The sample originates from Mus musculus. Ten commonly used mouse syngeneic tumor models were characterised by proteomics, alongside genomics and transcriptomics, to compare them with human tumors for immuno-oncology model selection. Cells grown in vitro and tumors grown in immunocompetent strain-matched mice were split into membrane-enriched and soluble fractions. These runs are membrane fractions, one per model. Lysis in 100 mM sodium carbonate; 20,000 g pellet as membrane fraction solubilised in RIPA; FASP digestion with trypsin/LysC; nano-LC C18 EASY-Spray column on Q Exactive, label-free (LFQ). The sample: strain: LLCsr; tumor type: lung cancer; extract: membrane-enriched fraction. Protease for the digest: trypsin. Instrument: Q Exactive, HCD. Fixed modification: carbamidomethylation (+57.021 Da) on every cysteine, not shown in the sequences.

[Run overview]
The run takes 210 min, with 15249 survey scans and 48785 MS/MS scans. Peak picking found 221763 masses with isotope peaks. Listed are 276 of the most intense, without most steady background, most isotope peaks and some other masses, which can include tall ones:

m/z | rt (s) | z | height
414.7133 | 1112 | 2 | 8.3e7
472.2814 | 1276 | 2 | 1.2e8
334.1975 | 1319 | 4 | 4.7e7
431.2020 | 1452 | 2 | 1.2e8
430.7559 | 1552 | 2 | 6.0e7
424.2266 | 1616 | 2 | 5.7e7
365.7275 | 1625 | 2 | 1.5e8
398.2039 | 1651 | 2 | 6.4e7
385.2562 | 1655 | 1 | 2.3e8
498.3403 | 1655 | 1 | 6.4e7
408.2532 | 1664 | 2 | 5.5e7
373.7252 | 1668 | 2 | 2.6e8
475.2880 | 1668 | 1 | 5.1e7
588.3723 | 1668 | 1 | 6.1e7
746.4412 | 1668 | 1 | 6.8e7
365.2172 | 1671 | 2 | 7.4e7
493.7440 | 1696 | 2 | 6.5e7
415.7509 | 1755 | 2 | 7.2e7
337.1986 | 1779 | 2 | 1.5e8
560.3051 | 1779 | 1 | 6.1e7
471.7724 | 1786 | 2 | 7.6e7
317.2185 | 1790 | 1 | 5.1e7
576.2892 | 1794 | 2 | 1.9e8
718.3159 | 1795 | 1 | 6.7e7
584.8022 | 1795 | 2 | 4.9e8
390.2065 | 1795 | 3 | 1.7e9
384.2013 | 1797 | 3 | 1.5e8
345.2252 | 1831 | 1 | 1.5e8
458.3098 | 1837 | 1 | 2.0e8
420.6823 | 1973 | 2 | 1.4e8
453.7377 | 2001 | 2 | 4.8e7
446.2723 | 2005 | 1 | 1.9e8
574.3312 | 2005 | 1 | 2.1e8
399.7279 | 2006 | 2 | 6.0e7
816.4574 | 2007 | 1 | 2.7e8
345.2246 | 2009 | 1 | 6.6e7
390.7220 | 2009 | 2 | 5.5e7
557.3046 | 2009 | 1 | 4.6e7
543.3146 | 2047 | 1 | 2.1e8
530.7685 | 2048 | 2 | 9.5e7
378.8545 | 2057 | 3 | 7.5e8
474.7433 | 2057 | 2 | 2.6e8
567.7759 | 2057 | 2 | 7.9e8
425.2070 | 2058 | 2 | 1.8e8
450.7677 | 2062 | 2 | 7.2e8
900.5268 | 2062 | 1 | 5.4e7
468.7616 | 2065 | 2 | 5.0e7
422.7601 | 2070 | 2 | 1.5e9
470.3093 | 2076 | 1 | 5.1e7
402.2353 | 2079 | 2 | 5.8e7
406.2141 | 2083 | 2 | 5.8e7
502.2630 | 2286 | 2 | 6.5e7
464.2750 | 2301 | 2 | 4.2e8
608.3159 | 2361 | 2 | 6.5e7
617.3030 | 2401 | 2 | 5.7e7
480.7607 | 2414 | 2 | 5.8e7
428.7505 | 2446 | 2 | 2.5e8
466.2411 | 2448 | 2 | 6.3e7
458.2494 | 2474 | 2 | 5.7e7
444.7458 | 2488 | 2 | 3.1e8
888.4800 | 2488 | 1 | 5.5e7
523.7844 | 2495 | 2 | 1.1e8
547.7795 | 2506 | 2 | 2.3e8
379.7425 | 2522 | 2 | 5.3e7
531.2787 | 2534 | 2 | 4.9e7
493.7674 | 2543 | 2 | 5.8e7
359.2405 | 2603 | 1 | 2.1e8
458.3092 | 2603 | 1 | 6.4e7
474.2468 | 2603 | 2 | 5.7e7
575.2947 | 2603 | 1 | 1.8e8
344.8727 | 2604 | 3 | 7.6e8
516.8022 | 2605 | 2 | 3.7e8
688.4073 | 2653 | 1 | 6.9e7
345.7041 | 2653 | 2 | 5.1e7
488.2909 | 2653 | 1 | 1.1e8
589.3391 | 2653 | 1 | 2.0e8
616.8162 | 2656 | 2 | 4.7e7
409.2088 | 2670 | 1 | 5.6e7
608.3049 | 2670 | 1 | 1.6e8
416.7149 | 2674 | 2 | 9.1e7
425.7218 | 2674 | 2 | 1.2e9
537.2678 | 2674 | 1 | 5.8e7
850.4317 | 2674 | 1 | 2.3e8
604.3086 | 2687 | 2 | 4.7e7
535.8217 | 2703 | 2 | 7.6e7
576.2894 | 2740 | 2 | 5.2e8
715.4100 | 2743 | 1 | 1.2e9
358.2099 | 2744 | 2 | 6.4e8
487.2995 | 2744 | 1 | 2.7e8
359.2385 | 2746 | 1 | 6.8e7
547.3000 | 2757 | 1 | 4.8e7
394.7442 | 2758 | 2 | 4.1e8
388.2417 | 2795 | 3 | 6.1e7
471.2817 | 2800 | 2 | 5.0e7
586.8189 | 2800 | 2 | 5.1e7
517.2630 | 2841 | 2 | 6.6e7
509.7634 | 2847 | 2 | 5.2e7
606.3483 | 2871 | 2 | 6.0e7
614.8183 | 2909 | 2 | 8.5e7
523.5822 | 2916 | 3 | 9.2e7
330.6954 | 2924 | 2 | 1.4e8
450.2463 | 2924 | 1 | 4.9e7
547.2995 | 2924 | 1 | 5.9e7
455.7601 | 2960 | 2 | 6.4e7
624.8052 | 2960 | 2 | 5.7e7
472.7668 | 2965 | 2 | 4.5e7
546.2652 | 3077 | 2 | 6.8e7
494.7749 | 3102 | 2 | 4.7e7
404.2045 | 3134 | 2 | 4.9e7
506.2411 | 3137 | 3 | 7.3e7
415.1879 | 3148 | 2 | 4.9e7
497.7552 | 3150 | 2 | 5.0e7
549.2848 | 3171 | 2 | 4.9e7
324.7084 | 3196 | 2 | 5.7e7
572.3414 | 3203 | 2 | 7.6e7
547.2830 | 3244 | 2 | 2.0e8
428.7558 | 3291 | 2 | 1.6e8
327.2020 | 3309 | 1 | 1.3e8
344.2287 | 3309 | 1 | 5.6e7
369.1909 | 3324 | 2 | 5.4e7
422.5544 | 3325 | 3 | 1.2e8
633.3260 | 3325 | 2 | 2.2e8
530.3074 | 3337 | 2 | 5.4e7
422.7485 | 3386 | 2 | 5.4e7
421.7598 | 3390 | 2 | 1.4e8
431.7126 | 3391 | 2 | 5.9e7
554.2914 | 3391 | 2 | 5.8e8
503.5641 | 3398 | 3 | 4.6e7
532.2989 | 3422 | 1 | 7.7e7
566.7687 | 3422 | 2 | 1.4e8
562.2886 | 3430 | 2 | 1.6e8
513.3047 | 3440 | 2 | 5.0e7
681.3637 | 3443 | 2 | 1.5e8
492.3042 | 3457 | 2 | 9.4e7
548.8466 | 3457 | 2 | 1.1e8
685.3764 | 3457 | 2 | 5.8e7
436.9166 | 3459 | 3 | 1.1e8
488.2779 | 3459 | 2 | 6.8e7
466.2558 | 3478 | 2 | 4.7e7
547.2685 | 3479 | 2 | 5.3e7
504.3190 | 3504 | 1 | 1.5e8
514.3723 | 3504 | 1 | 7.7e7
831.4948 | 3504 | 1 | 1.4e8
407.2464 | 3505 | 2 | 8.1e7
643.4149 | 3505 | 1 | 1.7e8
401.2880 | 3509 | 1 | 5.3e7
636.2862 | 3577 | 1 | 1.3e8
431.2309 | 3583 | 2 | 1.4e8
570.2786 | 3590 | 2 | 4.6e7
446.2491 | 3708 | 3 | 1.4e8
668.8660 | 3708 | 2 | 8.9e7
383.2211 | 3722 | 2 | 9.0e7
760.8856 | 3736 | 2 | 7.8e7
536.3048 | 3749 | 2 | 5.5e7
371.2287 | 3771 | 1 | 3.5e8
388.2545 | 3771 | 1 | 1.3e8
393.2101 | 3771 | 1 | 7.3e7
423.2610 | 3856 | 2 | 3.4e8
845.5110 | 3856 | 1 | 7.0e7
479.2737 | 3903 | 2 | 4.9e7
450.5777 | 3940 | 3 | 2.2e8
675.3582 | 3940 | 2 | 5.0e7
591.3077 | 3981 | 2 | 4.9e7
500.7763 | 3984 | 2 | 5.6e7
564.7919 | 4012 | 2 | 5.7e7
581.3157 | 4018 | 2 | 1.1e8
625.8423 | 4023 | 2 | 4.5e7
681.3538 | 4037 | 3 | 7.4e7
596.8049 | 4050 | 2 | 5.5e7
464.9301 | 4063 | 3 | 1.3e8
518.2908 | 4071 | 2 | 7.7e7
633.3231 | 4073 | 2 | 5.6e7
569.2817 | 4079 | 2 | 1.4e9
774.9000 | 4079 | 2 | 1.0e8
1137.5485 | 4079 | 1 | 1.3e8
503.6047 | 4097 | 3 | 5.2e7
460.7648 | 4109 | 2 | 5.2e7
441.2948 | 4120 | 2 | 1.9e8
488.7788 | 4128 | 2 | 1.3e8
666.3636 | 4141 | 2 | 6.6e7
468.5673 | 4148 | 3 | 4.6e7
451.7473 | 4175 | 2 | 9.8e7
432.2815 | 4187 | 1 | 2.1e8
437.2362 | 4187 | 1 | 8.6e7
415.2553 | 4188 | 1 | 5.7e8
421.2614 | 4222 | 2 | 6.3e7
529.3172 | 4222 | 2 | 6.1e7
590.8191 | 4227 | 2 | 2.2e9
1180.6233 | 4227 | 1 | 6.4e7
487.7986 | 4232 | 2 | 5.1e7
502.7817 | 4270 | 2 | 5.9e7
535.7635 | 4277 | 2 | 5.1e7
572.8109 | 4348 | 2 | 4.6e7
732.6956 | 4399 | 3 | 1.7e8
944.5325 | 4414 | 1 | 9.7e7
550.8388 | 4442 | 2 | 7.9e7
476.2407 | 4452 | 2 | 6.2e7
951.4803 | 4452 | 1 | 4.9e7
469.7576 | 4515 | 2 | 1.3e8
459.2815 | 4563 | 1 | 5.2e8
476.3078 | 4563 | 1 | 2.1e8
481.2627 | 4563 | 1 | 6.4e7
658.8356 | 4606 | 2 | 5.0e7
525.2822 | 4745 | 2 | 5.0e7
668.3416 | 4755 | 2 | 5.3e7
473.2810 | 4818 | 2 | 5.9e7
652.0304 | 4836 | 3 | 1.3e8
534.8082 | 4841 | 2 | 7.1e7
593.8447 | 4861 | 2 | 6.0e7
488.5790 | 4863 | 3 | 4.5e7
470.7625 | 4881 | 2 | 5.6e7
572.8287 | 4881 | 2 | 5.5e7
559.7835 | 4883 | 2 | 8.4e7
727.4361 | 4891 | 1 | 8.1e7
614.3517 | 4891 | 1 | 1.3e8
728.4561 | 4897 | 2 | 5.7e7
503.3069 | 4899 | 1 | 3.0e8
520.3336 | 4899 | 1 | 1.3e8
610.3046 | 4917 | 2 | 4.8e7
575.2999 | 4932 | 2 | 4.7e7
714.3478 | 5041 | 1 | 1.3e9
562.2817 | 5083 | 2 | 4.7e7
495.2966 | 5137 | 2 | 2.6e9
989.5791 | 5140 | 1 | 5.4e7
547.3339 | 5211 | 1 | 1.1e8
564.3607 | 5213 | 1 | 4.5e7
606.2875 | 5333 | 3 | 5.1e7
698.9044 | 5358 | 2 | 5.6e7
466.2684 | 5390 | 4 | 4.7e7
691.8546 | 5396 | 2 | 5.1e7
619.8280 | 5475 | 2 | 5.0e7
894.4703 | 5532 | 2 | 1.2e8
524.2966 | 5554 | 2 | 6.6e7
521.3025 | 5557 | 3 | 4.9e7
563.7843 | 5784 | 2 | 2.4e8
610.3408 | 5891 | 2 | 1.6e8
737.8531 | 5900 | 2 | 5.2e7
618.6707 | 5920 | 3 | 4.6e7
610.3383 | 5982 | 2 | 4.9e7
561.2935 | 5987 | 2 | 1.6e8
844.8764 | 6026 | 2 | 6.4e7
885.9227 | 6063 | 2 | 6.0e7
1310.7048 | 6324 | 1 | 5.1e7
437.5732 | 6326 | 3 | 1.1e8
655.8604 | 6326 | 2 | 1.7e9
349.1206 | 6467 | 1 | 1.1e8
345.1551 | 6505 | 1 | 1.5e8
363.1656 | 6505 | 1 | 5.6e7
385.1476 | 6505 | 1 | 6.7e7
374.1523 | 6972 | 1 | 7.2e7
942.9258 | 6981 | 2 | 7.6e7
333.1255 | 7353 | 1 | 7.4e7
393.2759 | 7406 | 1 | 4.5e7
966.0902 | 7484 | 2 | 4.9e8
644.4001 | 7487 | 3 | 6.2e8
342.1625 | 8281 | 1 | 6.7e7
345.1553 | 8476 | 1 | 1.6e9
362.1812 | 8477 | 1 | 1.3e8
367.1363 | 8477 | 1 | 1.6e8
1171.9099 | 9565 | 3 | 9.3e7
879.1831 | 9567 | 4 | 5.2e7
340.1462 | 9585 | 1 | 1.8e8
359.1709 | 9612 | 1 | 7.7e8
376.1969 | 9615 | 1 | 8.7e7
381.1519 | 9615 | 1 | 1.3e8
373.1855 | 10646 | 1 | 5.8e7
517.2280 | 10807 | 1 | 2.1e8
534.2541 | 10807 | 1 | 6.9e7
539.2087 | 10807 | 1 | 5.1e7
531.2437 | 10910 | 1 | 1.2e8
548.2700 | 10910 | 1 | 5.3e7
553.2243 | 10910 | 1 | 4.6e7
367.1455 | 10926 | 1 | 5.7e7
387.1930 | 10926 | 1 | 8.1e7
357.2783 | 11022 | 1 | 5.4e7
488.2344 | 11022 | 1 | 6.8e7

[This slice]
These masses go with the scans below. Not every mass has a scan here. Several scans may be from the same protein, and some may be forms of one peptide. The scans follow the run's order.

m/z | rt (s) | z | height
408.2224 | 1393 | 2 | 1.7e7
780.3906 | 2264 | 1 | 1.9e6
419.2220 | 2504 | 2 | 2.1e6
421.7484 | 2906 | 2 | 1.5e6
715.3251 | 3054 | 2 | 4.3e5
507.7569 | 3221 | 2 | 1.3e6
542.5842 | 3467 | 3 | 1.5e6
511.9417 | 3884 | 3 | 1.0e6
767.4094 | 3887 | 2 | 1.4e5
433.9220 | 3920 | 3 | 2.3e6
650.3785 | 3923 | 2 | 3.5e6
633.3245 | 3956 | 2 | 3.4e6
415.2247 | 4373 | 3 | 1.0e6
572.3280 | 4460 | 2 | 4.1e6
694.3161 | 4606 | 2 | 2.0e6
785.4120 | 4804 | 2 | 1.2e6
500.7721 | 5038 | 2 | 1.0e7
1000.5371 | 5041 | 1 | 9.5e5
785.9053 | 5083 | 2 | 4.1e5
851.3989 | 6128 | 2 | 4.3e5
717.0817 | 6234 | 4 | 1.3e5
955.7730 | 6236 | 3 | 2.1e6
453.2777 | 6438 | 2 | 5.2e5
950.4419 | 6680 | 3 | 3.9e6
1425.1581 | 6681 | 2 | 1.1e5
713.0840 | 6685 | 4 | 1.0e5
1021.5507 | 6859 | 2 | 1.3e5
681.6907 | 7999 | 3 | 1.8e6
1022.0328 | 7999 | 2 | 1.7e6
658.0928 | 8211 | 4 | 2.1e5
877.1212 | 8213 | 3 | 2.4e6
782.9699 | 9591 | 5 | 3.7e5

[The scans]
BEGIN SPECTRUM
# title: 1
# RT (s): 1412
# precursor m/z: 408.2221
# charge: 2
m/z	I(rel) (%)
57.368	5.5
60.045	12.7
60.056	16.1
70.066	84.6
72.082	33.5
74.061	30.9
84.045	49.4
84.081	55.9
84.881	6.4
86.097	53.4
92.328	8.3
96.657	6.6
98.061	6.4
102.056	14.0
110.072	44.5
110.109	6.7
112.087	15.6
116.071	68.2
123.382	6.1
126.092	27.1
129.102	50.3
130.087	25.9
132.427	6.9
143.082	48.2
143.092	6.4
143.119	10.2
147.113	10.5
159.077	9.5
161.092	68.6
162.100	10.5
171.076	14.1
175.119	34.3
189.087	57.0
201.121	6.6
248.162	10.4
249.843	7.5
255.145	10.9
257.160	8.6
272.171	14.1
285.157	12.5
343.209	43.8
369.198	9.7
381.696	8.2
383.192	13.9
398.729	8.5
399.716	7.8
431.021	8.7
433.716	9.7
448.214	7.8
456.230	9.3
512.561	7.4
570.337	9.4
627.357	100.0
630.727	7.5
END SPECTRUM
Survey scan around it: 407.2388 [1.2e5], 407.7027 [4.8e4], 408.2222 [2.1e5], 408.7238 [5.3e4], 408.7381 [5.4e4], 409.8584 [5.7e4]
Annotation: none made
Proposed sequence: no reliable match

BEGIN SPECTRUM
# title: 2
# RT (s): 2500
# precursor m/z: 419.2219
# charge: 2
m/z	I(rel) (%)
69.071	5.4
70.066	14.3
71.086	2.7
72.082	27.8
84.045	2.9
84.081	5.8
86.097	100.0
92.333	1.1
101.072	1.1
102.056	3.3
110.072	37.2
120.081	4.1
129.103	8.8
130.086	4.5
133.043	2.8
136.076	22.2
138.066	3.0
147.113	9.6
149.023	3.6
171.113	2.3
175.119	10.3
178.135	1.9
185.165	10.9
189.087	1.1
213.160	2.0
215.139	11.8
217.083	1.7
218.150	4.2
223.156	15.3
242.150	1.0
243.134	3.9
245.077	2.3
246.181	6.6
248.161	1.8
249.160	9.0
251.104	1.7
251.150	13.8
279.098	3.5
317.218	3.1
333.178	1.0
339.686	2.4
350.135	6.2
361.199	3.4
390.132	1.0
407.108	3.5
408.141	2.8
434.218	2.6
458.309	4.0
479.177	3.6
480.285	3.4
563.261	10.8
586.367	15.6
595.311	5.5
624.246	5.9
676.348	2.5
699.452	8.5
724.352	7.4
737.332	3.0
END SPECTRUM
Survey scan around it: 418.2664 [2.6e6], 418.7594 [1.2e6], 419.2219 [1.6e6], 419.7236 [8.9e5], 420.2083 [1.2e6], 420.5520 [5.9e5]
Annotation: 147.113 -> y_1 | 246.181 -> y_2 | 317.218 -> y_3 | 480.285 -> y_4 | 595.311 -> y_5 | 724.352 -> y_6 | 243.134 -> b_2 | 129.103 -> y_1-H2O | 130.086 -> y_1-NH3 | 215.139 -> a_2 | 171.113 -> internal AV | 217.083 -> internal ED-CO | 245.077 -> internal ED | 251.104 -> internal DY-CO | 279.098 -> internal DY | 350.135 -> internal DYA | 390.132 -> internal EDY-H2O | 408.141 -> internal EDY | 479.177 -> internal EDYA | 72.082 -> immonium V | 84.045 -> immonium E-H2O | 84.081 -> immonium K-NH3 | 86.097 -> immonium L/I | 102.056 -> immonium E | 136.076 -> immonium Y
Proposed sequence: IEDYAVK [confident, 99%]
Source protein: Tumor necrosis factor receptor superfamily member 10B (Tnfrsf10b, Q9QZM4)

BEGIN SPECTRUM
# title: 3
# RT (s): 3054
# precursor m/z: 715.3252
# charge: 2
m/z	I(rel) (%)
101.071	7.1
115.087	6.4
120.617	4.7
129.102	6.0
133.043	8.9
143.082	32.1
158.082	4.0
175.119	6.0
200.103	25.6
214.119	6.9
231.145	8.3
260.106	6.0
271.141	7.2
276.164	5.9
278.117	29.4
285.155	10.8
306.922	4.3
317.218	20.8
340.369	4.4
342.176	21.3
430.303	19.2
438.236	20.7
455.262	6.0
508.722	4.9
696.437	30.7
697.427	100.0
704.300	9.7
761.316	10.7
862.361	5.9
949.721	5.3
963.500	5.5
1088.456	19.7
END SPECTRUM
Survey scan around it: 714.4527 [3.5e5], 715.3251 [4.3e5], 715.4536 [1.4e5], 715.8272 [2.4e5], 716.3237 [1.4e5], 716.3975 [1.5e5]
Annotation: 278.117 -> y_2 | 704.300 -> y_7 | 761.316 -> y_8 | 862.361 -> y_9 | 1088.456 -> y_11 | 143.082 -> b_2 | 214.119 -> b_3 | 342.176 -> b_4 | 260.106 -> y_2-H2O | 115.087 -> a_2 | 271.141 -> internal AAQ | 101.071 -> immonium Q | 133.043 -> immonium C(cam)
Proposed sequence: AAAQPETGPGGSQCV [confident, 99%]
Source protein: Tumor necrosis factor receptor superfamily member 10B (Tnfrsf10b, Q9QZM4)

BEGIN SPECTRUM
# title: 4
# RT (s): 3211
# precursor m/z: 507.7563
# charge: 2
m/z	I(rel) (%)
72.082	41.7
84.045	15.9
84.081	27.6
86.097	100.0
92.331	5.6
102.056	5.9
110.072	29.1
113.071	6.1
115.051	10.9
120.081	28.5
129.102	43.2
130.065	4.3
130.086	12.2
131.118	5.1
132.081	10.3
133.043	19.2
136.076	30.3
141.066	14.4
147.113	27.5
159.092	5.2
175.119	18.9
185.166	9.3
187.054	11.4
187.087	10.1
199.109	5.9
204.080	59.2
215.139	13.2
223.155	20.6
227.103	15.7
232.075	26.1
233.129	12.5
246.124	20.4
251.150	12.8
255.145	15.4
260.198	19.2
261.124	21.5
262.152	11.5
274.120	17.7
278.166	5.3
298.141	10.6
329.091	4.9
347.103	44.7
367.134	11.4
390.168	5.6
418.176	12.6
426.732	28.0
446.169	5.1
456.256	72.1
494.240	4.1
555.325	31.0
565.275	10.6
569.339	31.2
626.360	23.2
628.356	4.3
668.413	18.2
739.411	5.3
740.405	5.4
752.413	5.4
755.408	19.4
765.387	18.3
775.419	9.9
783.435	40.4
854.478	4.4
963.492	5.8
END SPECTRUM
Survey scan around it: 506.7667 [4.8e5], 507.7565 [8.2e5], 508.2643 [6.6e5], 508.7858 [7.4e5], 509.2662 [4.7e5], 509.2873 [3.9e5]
Annotation: 175.119 -> y_1 | 456.256 -> y_4 | 569.339 -> y_5 | 668.413 -> y_6 | 783.435 -> y_7 | 854.478 -> y_8 | 232.075 -> b_2 | 347.103 -> b_3 | 446.169 -> b_4 | 255.145 -> y_2-NH3 | 329.091 -> b_3-H2O | 133.043 -> a_1 | 204.080 -> a_2 | 418.176 -> a_4 | 72.082 -> immonium V | 86.097 -> immonium L/I
Proposed sequence: CADVLPSPR [confident, 99%]
Source protein: DNA topoisomerase 2-alpha (Top2a, Q01320)

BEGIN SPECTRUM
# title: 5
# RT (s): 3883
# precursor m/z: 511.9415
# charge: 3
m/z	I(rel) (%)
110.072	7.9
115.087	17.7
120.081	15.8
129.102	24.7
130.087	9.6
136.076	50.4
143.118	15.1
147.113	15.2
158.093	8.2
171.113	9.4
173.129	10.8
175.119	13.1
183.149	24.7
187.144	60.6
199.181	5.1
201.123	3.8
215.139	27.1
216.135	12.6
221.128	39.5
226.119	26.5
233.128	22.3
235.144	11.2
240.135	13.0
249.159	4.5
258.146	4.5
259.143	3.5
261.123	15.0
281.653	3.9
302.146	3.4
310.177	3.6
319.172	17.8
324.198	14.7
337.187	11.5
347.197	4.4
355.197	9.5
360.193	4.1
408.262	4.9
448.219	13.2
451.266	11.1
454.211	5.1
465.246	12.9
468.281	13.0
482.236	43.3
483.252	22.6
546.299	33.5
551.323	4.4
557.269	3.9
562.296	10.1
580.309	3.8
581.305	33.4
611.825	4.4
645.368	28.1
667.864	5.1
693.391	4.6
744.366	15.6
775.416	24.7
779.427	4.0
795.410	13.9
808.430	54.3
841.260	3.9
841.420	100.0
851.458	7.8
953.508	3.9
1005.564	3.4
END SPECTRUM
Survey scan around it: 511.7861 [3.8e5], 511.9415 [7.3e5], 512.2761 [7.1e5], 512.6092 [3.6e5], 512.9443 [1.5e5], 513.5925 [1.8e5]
Annotation: 175.119 -> y_1 | 319.172 -> y_3 | 482.236 -> y_4 | 581.305 -> y_5 | 744.366 -> y_6 | 841.420 -> y_7 | 258.146 -> b_2 | 355.197 -> b_3 | 483.252 -> b_4 | 580.309 -> b_5 | 693.391 -> b_6 | 347.197 -> b_6++ | 953.508 -> b_8 | 158.093 -> y_1-NH3 | 302.146 -> y_3-NH3 | 240.135 -> b_2-H2O | 337.187 -> b_3-H2O | 465.246 -> b_4-H2O | 233.128 -> b_4-H2O++ | 562.296 -> b_5-H2O | 281.653 -> b_5-H2O++ | 360.193 -> internal PYV | 451.266 -> internal KPQP | 136.076 -> immonium Y
Proposed sequence: EKPQPIPYVYGSR [confident, 99%]
Source protein: Glucose-6-phosphate 1-dehydrogenase X (G6pdx, Q00612)

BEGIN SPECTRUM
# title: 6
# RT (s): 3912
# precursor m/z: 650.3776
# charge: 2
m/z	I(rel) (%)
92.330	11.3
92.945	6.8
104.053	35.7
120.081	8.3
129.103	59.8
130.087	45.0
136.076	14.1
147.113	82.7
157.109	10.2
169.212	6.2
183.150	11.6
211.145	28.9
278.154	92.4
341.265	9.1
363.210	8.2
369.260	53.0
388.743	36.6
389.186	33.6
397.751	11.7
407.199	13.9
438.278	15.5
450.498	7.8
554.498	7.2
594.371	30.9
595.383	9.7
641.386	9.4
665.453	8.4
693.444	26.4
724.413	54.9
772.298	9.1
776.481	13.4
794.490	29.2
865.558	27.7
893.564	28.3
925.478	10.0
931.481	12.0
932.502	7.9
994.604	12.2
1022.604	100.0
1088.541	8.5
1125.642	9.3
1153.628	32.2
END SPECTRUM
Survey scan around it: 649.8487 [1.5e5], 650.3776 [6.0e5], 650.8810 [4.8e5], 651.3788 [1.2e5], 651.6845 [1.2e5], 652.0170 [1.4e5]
Annotation: 147.113 -> y_1 | 278.154 -> y_2 | 407.199 -> y_3 | 931.481 -> y_8 | 369.260 -> b_3 | 594.371 -> b_5 | 693.444 -> b_6 | 794.490 -> b_7 | 397.751 -> b_7++ | 893.564 -> b_8 | 1022.604 -> b_9 | 1153.628 -> b_10 | 129.103 -> y_1-H2O | 130.087 -> y_1-NH3 | 389.186 -> y_3-H2O | 1125.642 -> y_10-H2O | 776.481 -> b_7-H2O | 388.743 -> b_7-H2O++ | 438.278 -> b_8-H2O++ | 341.265 -> a_3 | 865.558 -> a_8 | 994.604 -> a_9 | 183.150 -> internal IP-CO | 211.145 -> internal IP | 104.053 -> immonium M
Proposed sequence: RVIPQVTVEMK [confident, 99%]
Source protein: DNA topoisomerase 2-alpha (Top2a, Q01320)

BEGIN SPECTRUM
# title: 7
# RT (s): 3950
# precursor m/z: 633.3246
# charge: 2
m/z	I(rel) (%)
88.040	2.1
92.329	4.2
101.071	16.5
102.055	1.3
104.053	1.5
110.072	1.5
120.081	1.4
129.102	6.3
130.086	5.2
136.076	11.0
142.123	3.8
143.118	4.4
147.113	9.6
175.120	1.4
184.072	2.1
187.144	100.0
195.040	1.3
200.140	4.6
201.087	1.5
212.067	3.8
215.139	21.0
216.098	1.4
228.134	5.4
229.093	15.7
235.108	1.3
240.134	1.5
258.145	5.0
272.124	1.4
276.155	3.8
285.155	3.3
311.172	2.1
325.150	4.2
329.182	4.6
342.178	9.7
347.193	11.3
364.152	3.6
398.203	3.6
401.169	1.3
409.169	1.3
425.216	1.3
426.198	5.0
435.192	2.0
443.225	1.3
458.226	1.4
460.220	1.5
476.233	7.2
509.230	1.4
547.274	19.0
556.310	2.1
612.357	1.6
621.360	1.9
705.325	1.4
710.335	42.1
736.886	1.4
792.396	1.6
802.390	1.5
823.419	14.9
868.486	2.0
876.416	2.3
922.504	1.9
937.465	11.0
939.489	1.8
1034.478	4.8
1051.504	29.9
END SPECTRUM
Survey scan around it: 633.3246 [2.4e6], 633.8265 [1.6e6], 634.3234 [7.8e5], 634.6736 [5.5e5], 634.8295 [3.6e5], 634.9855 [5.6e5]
Annotation: 147.113 -> y_1 | 276.155 -> y_2 | 347.193 -> y_3 | 476.233 -> y_4 | 547.274 -> y_5 | 710.335 -> y_6 | 823.419 -> y_7 | 937.465 -> y_8 | 1051.504 -> y_9 | 215.139 -> b_2 | 329.182 -> b_3 | 443.225 -> b_4 | 556.310 -> b_5 | 129.102 -> y_1-H2O | 130.086 -> y_1-NH3 | 258.145 -> y_2-H2O | 458.226 -> y_4-H2O | 1034.478 -> y_9-NH3 | 311.172 -> b_3-H2O | 425.216 -> b_4-H2O | 426.198 -> b_4-NH3 | 187.144 -> a_2 | 200.140 -> internal LN-CO | 201.087 -> internal AE | 228.134 -> internal LN | 229.093 -> internal NN | 235.108 -> internal YA | 272.124 -> internal AEA | 342.178 -> internal LNN | 364.152 -> internal YAE | 401.169 -> internal AEAE | 102.055 -> immonium E | 136.076 -> immonium Y
Proposed sequence: TLNNLYAEAEK [confident, 99%]
Source protein: Golgin subfamily A member 7 (Golga7, Q91W53)

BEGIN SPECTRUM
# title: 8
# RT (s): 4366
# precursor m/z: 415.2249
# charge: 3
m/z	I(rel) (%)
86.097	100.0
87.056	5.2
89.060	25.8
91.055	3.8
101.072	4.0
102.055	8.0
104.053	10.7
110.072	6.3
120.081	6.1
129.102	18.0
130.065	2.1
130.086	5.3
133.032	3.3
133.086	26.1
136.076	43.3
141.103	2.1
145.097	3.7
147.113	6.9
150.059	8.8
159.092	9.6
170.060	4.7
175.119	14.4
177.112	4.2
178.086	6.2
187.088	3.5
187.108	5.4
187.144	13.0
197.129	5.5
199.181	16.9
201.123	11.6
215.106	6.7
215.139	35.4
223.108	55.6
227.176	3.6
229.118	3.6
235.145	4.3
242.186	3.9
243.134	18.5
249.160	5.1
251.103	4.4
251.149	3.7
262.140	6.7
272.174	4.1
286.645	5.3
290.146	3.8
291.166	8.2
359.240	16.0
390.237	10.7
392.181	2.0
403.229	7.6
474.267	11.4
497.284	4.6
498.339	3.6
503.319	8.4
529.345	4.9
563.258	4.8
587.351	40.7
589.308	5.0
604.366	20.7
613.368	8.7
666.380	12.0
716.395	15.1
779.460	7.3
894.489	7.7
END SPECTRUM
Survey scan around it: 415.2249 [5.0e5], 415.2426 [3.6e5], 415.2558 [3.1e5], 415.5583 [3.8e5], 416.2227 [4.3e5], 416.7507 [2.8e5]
Annotation: 147.113 -> y_1 | 262.140 -> y_2 | 390.237 -> y_3 | 503.319 -> y_4 | 666.380 -> y_5 | 779.460 -> y_6 | 894.489 -> y_7 | 497.284 -> y_8++ | 251.103 -> b_2 | 129.102 -> y_1-H2O | 130.086 -> y_1-NH3 | 187.108 -> y_3-NH3++ | 223.108 -> a_2 | 392.181 -> internal DLY | 86.097 -> immonium L/I | 136.076 -> immonium Y
Proposed sequence: SYVDLYLKDK [confident, 99%]
Source protein: DNA topoisomerase 2-alpha (Top2a, Q01320)

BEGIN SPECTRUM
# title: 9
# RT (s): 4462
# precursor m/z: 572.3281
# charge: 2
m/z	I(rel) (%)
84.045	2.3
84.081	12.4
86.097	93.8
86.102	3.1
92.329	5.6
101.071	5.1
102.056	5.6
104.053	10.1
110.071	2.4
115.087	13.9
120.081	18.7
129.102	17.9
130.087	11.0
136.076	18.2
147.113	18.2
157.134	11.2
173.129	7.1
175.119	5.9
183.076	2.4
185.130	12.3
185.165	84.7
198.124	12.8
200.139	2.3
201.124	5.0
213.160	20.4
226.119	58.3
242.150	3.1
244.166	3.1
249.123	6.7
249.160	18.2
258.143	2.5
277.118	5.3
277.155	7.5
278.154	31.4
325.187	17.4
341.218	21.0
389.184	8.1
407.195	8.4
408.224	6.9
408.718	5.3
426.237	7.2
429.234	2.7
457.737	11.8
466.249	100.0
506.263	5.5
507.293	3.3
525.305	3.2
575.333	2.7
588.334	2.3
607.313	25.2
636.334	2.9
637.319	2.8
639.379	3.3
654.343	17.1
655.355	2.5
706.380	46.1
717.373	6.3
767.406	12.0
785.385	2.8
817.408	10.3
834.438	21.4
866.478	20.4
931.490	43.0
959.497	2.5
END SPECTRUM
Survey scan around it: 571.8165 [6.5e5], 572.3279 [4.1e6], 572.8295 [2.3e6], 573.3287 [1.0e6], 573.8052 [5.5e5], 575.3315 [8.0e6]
Against scan 6, the neutral mass is about 156.10 Da lighter. Recurring here: scan 6's y_1, y_2, y_3 and y_8. Moved by the same mass: that scan's b_3 to 213.160 (b_2 here).
Annotation: 147.113 -> y_1 | 278.154 -> y_2 | 407.195 -> y_3 | 506.263 -> y_4 | 607.313 -> y_5 | 706.380 -> y_6 | 834.438 -> y_7 | 931.490 -> y_8 | 466.249 -> y_8++ | 213.160 -> b_2 | 129.102 -> y_1-H2O | 130.087 -> y_1-NH3 | 389.184 -> y_3-H2O | 817.408 -> y_7-NH3 | 408.718 -> y_7-H2O++ | 457.737 -> y_8-NH3++ | 185.165 -> a_2 | 173.129 -> internal VT-CO | 198.124 -> internal PQ-CO | 201.124 -> internal VT | 226.119 -> internal PQ | 325.187 -> internal PQV | 426.237 -> internal PQVT | 429.234 -> internal VTVE | 525.305 -> internal PQVTV | 654.343 -> internal PQVTVE | 84.045 -> immonium E-H2O | 84.081 -> immonium K-NH3 | 86.097 -> immonium L/I | 101.071 -> immonium Q | 102.056 -> immonium E | 104.053 -> immonium M
Proposed sequence: VIPQVTVEMK [confident, 99%]
Source protein: DNA topoisomerase 2-alpha (Top2a, Q01320)

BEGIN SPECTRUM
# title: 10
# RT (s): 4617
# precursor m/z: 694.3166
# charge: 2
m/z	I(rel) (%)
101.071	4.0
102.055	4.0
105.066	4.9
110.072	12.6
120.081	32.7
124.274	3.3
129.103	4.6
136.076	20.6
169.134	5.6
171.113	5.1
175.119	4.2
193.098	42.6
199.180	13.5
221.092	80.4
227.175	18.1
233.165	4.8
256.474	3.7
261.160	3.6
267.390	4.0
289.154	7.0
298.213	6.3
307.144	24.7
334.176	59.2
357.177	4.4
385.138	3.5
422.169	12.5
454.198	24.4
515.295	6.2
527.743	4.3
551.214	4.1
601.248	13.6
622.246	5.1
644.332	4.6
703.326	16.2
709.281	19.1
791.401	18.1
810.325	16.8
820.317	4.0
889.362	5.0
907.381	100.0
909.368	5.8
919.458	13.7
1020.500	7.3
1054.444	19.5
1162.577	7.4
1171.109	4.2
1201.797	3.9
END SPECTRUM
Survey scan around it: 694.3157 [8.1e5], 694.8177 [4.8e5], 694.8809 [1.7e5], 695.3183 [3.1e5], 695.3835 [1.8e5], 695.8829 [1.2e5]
Annotation: 307.144 -> y_2 | 422.169 -> y_3 | 551.214 -> y_4 | 622.246 -> y_5 | 709.281 -> y_6 | 810.325 -> y_7 | 907.381 -> y_8 | 454.198 -> y_8++ | 1054.444 -> y_9 | 221.092 -> b_2 | 334.176 -> b_3 | 129.103 -> y_1-H2O | 889.362 -> y_8-H2O | 193.098 -> a_2 | 233.165 -> internal LF-CO | 261.160 -> internal LF | 357.177 -> internal PTSA | 601.248 -> internal PTSAED | 102.055 -> immonium E | 120.081 -> immonium F | 136.076 -> immonium Y
Proposed sequence: GYLFPTSAEDCK [confident, 99%]
Source protein: 7-dehydrocholesterol reductase (Dhcr7, O88455)

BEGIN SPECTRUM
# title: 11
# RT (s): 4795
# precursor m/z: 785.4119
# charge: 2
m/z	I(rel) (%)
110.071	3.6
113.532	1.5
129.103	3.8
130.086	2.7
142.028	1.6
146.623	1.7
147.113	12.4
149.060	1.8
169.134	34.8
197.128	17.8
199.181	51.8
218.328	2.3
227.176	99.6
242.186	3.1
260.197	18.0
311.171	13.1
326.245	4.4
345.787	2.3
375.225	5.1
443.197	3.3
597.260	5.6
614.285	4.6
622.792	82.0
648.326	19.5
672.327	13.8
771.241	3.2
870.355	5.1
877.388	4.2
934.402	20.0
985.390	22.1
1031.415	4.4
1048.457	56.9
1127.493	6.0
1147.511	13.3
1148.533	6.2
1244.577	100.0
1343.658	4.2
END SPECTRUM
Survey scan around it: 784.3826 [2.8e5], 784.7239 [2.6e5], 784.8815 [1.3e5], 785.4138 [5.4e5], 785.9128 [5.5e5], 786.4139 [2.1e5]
Annotation: 147.113 -> y_1 | 260.197 -> y_2 | 375.225 -> y_3 | 648.326 -> y_6 | 877.388 -> y_8 | 1048.457 -> y_10 | 1244.577 -> y_12 | 622.792 -> y_12++ | 672.327 -> y_13++ | 227.176 -> b_2 | 326.245 -> b_3 | 129.103 -> y_1-H2O | 130.086 -> y_1-NH3 | 242.186 -> y_2-H2O | 614.285 -> y_12-NH3++ | 199.181 -> a_2 | 169.134 -> internal VP-CO | 197.128 -> internal VP | 311.171 -> internal PVN | 597.260 -> internal PVNGND
Proposed sequence: LLVPVNGNDSADDLK [confident, 99%]
Source protein: Tumor necrosis factor receptor superfamily member 10B (Tnfrsf10b, Q9QZM4)

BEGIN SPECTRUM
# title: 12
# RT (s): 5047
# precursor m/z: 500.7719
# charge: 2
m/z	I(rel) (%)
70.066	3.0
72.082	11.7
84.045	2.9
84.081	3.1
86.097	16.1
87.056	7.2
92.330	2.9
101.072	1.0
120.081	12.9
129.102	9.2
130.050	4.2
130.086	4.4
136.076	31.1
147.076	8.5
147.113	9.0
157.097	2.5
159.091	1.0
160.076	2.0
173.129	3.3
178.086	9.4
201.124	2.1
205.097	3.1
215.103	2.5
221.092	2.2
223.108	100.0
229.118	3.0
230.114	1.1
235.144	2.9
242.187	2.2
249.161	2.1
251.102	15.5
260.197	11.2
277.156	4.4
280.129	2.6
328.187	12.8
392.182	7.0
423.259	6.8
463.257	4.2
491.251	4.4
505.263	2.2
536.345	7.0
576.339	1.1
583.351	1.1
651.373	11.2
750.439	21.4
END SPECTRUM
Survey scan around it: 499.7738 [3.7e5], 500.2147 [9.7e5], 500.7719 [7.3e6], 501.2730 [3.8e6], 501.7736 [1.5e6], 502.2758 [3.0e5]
Compared with scan 8, this peptide measures about 243.12 Da lighter. Recurring here: that scan's b_2 and y_1. Moved by the same mass: that scan's y_4 to 260.197 (y_2 here), y_5 to 423.259 (y_3 here), y_6 to 536.345 (y_4 here), y_7 to 651.373 (y_5 here).
Annotation: 147.113 -> y_1 | 260.197 -> y_2 | 423.259 -> y_3 | 536.345 -> y_4 | 651.373 -> y_5 | 750.439 -> y_6 | 251.102 -> b_2 | 129.102 -> y_1-H2O | 130.086 -> y_1-NH3 | 242.187 -> y_2-H2O | 223.108 -> a_2 | 201.124 -> internal DL-CO | 215.103 -> internal VD | 229.118 -> internal DL | 249.161 -> internal LY-CO | 277.156 -> internal LY | 328.187 -> internal VDL | 392.182 -> internal DLY | 491.251 -> internal YVDL | 505.263 -> internal DLYL | 72.082 -> immonium V | 84.081 -> immonium K-NH3 | 86.097 -> immonium L/I | 136.076 -> immonium Y
Proposed sequence: SYVDLYLK [confident, 99%]
Source protein: DNA topoisomerase 2-alpha (Top2a, Q01320)

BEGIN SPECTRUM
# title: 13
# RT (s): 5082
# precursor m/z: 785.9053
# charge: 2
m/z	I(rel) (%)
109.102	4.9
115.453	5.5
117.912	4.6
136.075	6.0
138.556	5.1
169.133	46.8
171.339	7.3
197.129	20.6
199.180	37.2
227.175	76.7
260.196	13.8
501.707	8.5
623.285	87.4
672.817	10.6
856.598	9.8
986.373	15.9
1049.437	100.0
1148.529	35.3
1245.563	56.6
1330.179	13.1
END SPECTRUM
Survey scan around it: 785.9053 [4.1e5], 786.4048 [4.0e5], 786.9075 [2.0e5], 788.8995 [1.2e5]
Compared with scan 11, this peptide measures about 0.99 Da heavier. Shared peaks include scan 11's b_2 and y_2. Shifted by that mass, divided by the ion's charge: scan 11's y_10 to 1049.437, y_12 to 1245.563, y_12++ to 623.285, y_13++ to 672.817.
Annotation: 260.196 -> y_2 | 1049.437 -> y_10 | 1245.563 -> y_12 | 623.285 -> y_12++ | 672.817 -> y_13++ | 227.175 -> b_2 | 199.180 -> a_2 | 169.133 -> internal VP-CO | 197.129 -> internal VP
Proposed sequence: LLVPVN(deam)GNDSADDLK [likely, 65%] or LLVPVNGN(deam)DSADDLK [unlikely, 15%]
Source protein: Tumor necrosis factor receptor superfamily member 10B (Tnfrsf10b, Q9QZM4), if the peptide is right

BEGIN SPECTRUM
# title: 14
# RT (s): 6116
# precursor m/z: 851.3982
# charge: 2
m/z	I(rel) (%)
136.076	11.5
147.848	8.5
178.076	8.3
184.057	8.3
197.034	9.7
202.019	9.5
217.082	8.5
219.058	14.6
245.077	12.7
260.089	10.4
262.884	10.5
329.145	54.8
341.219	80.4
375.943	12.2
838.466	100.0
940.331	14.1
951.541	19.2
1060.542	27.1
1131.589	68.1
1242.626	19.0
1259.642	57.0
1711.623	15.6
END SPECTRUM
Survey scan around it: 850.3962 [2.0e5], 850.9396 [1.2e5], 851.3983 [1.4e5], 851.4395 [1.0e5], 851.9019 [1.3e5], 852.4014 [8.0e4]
Annotation: 341.219 -> y_3 | 838.466 -> y_8 | 951.541 -> y_9 | 245.077 -> b_2 | 217.082 -> a_2
Proposed sequence: DEDEDFLPLDATPPK [probable, 90%]
Source protein: DNA topoisomerase 2-alpha (Top2a, Q01320)

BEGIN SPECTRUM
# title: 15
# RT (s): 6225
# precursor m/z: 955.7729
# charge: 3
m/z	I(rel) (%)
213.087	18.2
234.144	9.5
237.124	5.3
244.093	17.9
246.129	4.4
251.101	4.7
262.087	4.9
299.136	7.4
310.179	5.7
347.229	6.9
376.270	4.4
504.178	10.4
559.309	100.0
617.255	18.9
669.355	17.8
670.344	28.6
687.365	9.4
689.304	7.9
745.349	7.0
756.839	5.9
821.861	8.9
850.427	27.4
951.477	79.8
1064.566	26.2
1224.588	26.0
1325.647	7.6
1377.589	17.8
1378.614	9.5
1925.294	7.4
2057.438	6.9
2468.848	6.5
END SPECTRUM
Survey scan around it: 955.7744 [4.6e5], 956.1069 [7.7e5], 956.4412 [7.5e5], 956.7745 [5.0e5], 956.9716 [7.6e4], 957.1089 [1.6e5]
Annotation: 234.144 -> y_2 | 347.229 -> y_3 | 850.427 -> y_7 | 951.477 -> y_8 | 1064.566 -> y_9 | 1224.588 -> y_10 | 1325.647 -> y_11 | 244.093 -> b_3 | 504.178 -> b_5 | 617.255 -> b_6 | 745.349 -> b_7 | 1377.589 -> b_13 | 689.304 -> b_13++ | 262.087 -> internal TC
Proposed sequence: AGDMELKPFSGEDYTCITFQP(ox)DLSK [confident, 98%]
Source protein: DNA topoisomerase 2-alpha (Top2a, Q01320)

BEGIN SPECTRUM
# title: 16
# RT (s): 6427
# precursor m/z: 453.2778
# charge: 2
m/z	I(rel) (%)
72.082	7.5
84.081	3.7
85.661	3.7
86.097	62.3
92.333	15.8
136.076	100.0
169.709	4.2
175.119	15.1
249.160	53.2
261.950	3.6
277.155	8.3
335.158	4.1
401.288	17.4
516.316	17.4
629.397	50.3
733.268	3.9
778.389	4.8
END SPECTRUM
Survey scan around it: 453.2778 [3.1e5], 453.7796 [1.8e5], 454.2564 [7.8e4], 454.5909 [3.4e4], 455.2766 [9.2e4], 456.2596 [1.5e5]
Annotation: 175.119 -> y_1 | 401.288 -> y_3 | 516.316 -> y_4 | 629.397 -> y_5 | 277.155 -> b_2 | 249.160 -> a_2 | 86.097 -> immonium L/I | 136.076 -> immonium Y
Proposed sequence: YILDLLR [probable, 95%]
Source protein: Clustered mitochondria protein homolog (Cluh, A0A0R4J140) (or a close relative)

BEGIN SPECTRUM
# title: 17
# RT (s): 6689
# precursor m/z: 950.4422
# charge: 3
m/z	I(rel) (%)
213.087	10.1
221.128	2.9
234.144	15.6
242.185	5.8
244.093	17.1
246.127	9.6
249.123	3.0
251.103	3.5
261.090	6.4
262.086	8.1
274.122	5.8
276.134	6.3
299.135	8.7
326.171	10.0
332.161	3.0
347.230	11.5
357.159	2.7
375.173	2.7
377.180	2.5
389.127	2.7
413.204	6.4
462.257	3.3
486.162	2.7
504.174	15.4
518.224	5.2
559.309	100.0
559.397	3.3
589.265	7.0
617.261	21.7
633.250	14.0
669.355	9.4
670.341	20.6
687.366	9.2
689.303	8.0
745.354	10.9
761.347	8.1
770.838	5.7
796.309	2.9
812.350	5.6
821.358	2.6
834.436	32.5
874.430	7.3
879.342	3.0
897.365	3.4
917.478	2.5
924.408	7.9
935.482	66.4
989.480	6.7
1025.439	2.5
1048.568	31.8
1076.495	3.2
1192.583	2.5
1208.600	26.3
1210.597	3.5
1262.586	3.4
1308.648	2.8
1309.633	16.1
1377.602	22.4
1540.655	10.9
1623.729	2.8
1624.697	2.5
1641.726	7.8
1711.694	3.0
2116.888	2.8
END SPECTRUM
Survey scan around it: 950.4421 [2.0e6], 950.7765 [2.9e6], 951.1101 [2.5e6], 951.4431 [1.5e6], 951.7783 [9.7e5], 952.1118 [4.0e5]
Against scan 15, the neutral mass is about 15.99 Da lighter. Recurring here: scan 15's b_3, b_5, b_6, b_7, b_13, b_13++, y_2 and y_3. Shifted by that mass: scan 15's y_7 to 834.436, y_8 to 935.482, y_9 to 1048.568, y_10 to 1208.600, y_11 to 1309.633.
Annotation: 234.144 -> y_2 | 347.230 -> y_3 | 462.257 -> y_4 | 559.309 -> y_5 | 687.366 -> y_6 | 834.436 -> y_7 | 935.482 -> y_8 | 1048.568 -> y_9 | 1208.600 -> y_10 | 1309.633 -> y_11 | 244.093 -> b_3 | 504.174 -> b_5 | 617.261 -> b_6 | 745.354 -> b_7 | 989.480 -> b_9 | 1076.495 -> b_10 | 1262.586 -> b_12 | 1377.602 -> b_13 | 689.303 -> b_13++ | 1540.655 -> b_14 | 770.838 -> b_14++ | 1641.726 -> b_15 | 821.358 -> b_15++ | 669.355 -> y_6-H2O | 670.341 -> y_6-NH3 | 917.478 -> y_8-H2O | 486.162 -> b_5-H2O | 1624.697 -> b_15-NH3 | 812.350 -> b_15-H2O++ | 589.265 -> a_6 | 213.087 -> internal PD | 221.128 -> internal TF-CO | 242.185 -> internal LK | 246.127 -> internal CI-CO | 249.123 -> internal TF | 261.090 -> internal ME | 262.086 -> internal TC | 274.122 -> internal CI | 276.134 -> internal FQ | 326.171 -> internal PDL | 332.161 -> internal PFS | 357.159 -> internal TCI-H2O | 375.173 -> internal TCI | 377.180 -> internal TFQ | 389.127 -> internal SGED | 413.204 -> internal PDLS | 518.224 -> internal PFSGE | 633.250 -> internal PFSGED
Proposed sequence: AGDMELKPFSGEDYTCITFQPDLSK [confident, 99%]
Source protein: DNA topoisomerase 2-alpha (Top2a, Q01320)

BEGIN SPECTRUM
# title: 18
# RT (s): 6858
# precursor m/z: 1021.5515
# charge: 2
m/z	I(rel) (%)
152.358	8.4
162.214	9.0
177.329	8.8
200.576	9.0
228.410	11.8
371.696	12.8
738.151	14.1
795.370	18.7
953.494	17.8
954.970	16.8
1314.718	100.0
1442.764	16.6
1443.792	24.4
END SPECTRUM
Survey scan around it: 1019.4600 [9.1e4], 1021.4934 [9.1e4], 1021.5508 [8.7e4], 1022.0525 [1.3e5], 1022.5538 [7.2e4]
Annotation: 1314.718 -> y_13 | 1442.764 -> y_14 | 953.494 -> b_9
Proposed sequence: VAMANIQPQMLVAGATSIAR [possible, 60%]
Source protein: Vinculin (Vcl, Q64727), if the peptide is right

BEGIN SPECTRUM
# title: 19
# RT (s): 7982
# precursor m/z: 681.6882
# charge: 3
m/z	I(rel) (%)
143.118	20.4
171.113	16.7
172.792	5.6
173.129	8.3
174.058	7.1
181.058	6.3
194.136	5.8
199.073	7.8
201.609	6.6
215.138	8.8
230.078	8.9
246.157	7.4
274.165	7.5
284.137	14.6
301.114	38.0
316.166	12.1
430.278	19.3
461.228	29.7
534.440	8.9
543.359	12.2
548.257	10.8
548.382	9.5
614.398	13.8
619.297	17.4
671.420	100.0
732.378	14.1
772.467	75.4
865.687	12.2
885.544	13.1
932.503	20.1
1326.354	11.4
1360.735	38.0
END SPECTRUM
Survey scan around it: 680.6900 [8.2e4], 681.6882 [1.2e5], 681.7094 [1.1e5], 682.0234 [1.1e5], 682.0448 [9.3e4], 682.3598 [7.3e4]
Annotation: 246.157 -> y_2 | 430.278 -> y_4 | 543.359 -> y_5 | 614.398 -> y_6 | 671.420 -> y_7 | 772.467 -> y_8 | 885.544 -> y_9 | 215.138 -> internal IT | 284.137 -> internal PW
Proposed sequence: EDPWNSITSGALTGAILAAR [probable, 90%]
Source protein: Mitochondrial import inner membrane translocase subunit Tim17-A (Timm17a, Q9Z0V8)

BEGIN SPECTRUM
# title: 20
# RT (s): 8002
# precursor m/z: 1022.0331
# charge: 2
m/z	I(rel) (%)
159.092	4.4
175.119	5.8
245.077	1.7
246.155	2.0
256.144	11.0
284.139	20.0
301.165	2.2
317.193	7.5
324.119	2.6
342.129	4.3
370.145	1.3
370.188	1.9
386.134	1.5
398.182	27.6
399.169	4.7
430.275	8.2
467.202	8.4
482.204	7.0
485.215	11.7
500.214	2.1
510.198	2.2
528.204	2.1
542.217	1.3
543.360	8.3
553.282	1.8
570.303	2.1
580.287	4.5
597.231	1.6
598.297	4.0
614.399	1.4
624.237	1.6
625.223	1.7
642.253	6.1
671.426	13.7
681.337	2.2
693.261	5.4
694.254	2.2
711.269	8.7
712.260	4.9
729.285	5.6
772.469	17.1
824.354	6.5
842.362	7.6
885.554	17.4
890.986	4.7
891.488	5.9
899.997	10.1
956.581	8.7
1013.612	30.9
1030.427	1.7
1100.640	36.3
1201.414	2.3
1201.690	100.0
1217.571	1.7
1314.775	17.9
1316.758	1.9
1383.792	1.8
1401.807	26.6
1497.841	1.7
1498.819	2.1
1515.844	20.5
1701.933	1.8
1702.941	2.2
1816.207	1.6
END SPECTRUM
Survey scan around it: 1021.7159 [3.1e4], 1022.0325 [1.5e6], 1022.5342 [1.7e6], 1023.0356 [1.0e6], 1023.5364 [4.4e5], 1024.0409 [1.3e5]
The same neutral mass as scan 19, at another charge and at about the same time. Recurring here: that scan's y_2, y_4, y_5, y_6, y_7, y_8 and y_9.
Annotation: 175.119 -> y_1 | 246.155 -> y_2 | 317.193 -> y_3 | 430.275 -> y_4 | 543.360 -> y_5 | 614.399 -> y_6 | 671.426 -> y_7 | 772.469 -> y_8 | 885.554 -> y_9 | 956.581 -> y_10 | 1013.612 -> y_11 | 1100.640 -> y_12 | 1201.690 -> y_13 | 1314.775 -> y_14 | 1401.807 -> y_15 | 1515.844 -> y_16 | 1701.933 -> y_17 | 899.997 -> y_18++ | 245.077 -> b_2 | 342.129 -> b_3 | 528.204 -> b_4 | 642.253 -> b_5 | 729.285 -> b_6 | 842.362 -> b_7 | 1383.792 -> y_15-H2O | 1497.841 -> y_16-H2O | 1498.819 -> y_16-NH3 | 890.986 -> y_18-H2O++ | 891.488 -> y_18-NH3++ | 324.119 -> b_3-H2O | 510.198 -> b_4-H2O | 624.237 -> b_5-H2O | 625.223 -> b_5-NH3 | 711.269 -> b_6-H2O | 712.260 -> b_6-NH3 | 824.354 -> b_7-H2O | 500.214 -> a_4 | 256.144 -> internal PW-CO | 284.139 -> internal PW | 398.182 -> internal PWN | 399.169 -> internal DPW | 485.215 -> internal PWNS | 598.297 -> internal PWNSI | 159.092 -> immonium W | 1702.941 -> y_17 isotope
Proposed sequence: EDPWNSITSGALTGAILAAR [confident, 99%]
Source protein: Mitochondrial import inner membrane translocase subunit Tim17-A (Timm17a, Q9Z0V8)

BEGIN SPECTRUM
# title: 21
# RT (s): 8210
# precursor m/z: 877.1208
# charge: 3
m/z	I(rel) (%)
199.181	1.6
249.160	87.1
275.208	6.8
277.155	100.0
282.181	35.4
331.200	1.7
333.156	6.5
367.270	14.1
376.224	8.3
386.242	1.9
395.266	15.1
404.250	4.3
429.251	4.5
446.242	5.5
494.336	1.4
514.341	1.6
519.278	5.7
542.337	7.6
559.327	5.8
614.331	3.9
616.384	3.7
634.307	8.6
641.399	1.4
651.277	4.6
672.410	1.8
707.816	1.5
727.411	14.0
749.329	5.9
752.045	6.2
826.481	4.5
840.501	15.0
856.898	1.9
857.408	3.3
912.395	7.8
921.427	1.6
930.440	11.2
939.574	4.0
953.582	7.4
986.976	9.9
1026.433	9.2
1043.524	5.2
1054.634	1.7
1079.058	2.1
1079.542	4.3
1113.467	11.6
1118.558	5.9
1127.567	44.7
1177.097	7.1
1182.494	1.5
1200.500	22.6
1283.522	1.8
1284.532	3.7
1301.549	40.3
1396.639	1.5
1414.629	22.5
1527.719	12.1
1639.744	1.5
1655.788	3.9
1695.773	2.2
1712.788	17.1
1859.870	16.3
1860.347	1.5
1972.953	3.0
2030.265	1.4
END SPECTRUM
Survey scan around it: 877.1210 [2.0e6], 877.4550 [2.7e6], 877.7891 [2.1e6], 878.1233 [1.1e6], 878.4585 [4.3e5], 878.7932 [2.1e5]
Annotation: 275.208 -> y_2 | 404.250 -> y_3 | 519.278 -> y_4 | 634.307 -> y_5 | 749.329 -> y_6 | 912.395 -> y_7 | 1026.433 -> y_8 | 1113.467 -> y_9 | 1200.500 -> y_10 | 1301.549 -> y_11 | 651.277 -> y_11++ | 1414.629 -> y_12 | 707.816 -> y_12++ | 1527.719 -> y_13 | 1655.788 -> y_14 | 1712.788 -> y_15 | 856.898 -> y_15++ | 1859.870 -> y_16 | 930.440 -> y_16++ | 1972.953 -> y_17 | 986.976 -> y_17++ | 1043.524 -> y_18++ | 1127.567 -> y_20++ | 752.045 -> y_20+++ | 1177.097 -> y_21++ | 277.155 -> b_2 | 376.224 -> b_3 | 386.242 -> y_3-H2O | 1182.494 -> y_10-H2O | 1283.522 -> y_11-H2O | 1284.532 -> y_11-NH3 | 1396.639 -> y_12-H2O | 1695.773 -> y_15-NH3 | 921.427 -> y_16-H2O++ | 1118.558 -> y_20-H2O++ | 249.160 -> a_2 | 282.181 -> internal PAL | 333.156 -> internal FGQ | 395.266 -> internal PALI | 446.242 -> internal IFGQ | 542.337 -> internal PALIF | 857.408 -> y_15++ isotope
Proposed sequence: IYVPALIFGQLLTSSNYDDDEKK [confident, 99%]
Source protein: DNA topoisomerase 2-alpha (Top2a, Q01320)

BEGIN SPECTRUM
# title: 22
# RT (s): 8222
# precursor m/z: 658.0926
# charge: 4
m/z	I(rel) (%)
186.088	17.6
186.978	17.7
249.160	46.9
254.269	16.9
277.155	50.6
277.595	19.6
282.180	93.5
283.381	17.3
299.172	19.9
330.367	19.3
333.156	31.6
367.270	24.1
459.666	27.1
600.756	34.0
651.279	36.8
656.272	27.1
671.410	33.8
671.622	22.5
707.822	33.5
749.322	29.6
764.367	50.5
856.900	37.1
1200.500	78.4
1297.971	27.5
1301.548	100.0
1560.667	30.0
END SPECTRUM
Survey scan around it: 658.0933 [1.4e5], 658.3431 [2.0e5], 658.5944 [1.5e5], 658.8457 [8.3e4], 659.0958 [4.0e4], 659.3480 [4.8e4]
Same neutral mass as scan 21, in a different charge state and at about the same time. Recurring here: that scan's b_2, y_6, y_10, y_11, y_11++, y_12++ and y_15++.
Annotation: 749.322 -> y_6 | 1200.500 -> y_10 | 600.756 -> y_10++ | 1301.548 -> y_11 | 651.279 -> y_11++ | 707.822 -> y_12++ | 764.367 -> y_13++ | 856.900 -> y_15++ | 277.155 -> b_2 | 249.160 -> a_2 | 186.088 -> internal GQ | 282.180 -> internal PAL | 299.172 -> internal GQL | 333.156 -> internal FGQ
Proposed sequence: IYVPALIFGQLLTSSNYDDDEKK [probable, 90%]
Source protein: DNA topoisomerase 2-alpha (Top2a, Q01320)

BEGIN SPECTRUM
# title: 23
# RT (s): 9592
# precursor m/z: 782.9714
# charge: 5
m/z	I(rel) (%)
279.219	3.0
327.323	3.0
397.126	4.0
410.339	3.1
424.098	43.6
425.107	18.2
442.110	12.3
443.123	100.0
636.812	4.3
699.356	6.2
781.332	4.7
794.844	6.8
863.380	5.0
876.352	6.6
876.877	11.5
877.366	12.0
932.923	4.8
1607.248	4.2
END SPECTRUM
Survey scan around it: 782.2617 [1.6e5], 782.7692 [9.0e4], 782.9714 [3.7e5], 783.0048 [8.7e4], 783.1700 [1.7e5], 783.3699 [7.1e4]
Annotation: none made
Proposed sequence: unknown

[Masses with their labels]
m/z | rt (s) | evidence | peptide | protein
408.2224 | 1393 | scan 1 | not assigned | -
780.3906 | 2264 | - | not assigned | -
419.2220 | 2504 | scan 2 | IEDYAVK | Tnfrsf10b
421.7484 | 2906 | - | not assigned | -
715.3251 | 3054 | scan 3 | AAAQPETGPGGSQCV | Tnfrsf10b
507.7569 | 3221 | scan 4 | CADVLPSPR | Top2a
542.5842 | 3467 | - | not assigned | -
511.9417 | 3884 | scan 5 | EKPQPIPYVYGSR | G6pdx
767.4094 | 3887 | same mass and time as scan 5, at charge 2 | EKPQPIPYVYGSR | G6pdx
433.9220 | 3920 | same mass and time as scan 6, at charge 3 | RVIPQVTVEMK | Top2a
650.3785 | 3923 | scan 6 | RVIPQVTVEMK | Top2a
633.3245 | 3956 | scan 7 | TLNNLYAEAEK | Golga7
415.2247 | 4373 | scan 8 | SYVDLYLKDK | Top2a
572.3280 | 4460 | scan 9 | VIPQVTVEMK | Top2a
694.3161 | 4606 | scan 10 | GYLFPTSAEDCK | Dhcr7
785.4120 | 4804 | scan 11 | LLVPVNGNDSADDLK | Tnfrsf10b
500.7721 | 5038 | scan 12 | SYVDLYLK | Top2a
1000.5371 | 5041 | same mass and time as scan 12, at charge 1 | SYVDLYLK | Top2a
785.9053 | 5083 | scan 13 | LLVPVN(deam)GNDSADDLK (uncertain) | Tnfrsf10b, if the peptide is right
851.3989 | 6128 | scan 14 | DEDEDFLPLDATPPK | Top2a
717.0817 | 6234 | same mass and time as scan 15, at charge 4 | AGDMELKPFSGEDYTCITFQP(ox)DLSK | Top2a
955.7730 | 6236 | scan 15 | AGDMELKPFSGEDYTCITFQP(ox)DLSK | Top2a
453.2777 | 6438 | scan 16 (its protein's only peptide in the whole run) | YILDLLR | Cluh (or a close relative) (rests on one peptide)
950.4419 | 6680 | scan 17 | AGDMELKPFSGEDYTCITFQPDLSK | Top2a
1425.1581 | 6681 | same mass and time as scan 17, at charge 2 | AGDMELKPFSGEDYTCITFQPDLSK | Top2a
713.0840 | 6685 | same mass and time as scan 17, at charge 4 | AGDMELKPFSGEDYTCITFQPDLSK | Top2a
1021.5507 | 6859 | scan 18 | VAMANIQPQMLVAGATSIAR (uncertain) | Vcl, if the peptide is right
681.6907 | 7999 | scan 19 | EDPWNSITSGALTGAILAAR | Timm17a
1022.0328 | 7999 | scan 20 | EDPWNSITSGALTGAILAAR | Timm17a
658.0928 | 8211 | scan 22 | IYVPALIFGQLLTSSNYDDDEKK | Top2a
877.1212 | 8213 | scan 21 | IYVPALIFGQLLTSSNYDDDEKK | Top2a
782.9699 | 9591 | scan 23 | not assigned | -

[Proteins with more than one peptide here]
- Scans 2, 3 and 11: 3 peptides of Tumor necrosis factor receptor superfamily member 10B (Tnfrsf10b, Q9QZM4). These scans cover residues 259-273, 352-358 and 367-381 of its 381 residues. Scan 13 may belong here too.
- Scans 4, 6, 8, 9, 12, 14, 15, 17, 21 and 22: 8 peptides of DNA topoisomerase 2-alpha (Top2a, Q01320). These scans cover residues 134-156, 200-224, 268-277, 1205-1213, 1216-1226 and 1339-1353 of its 1528 residues.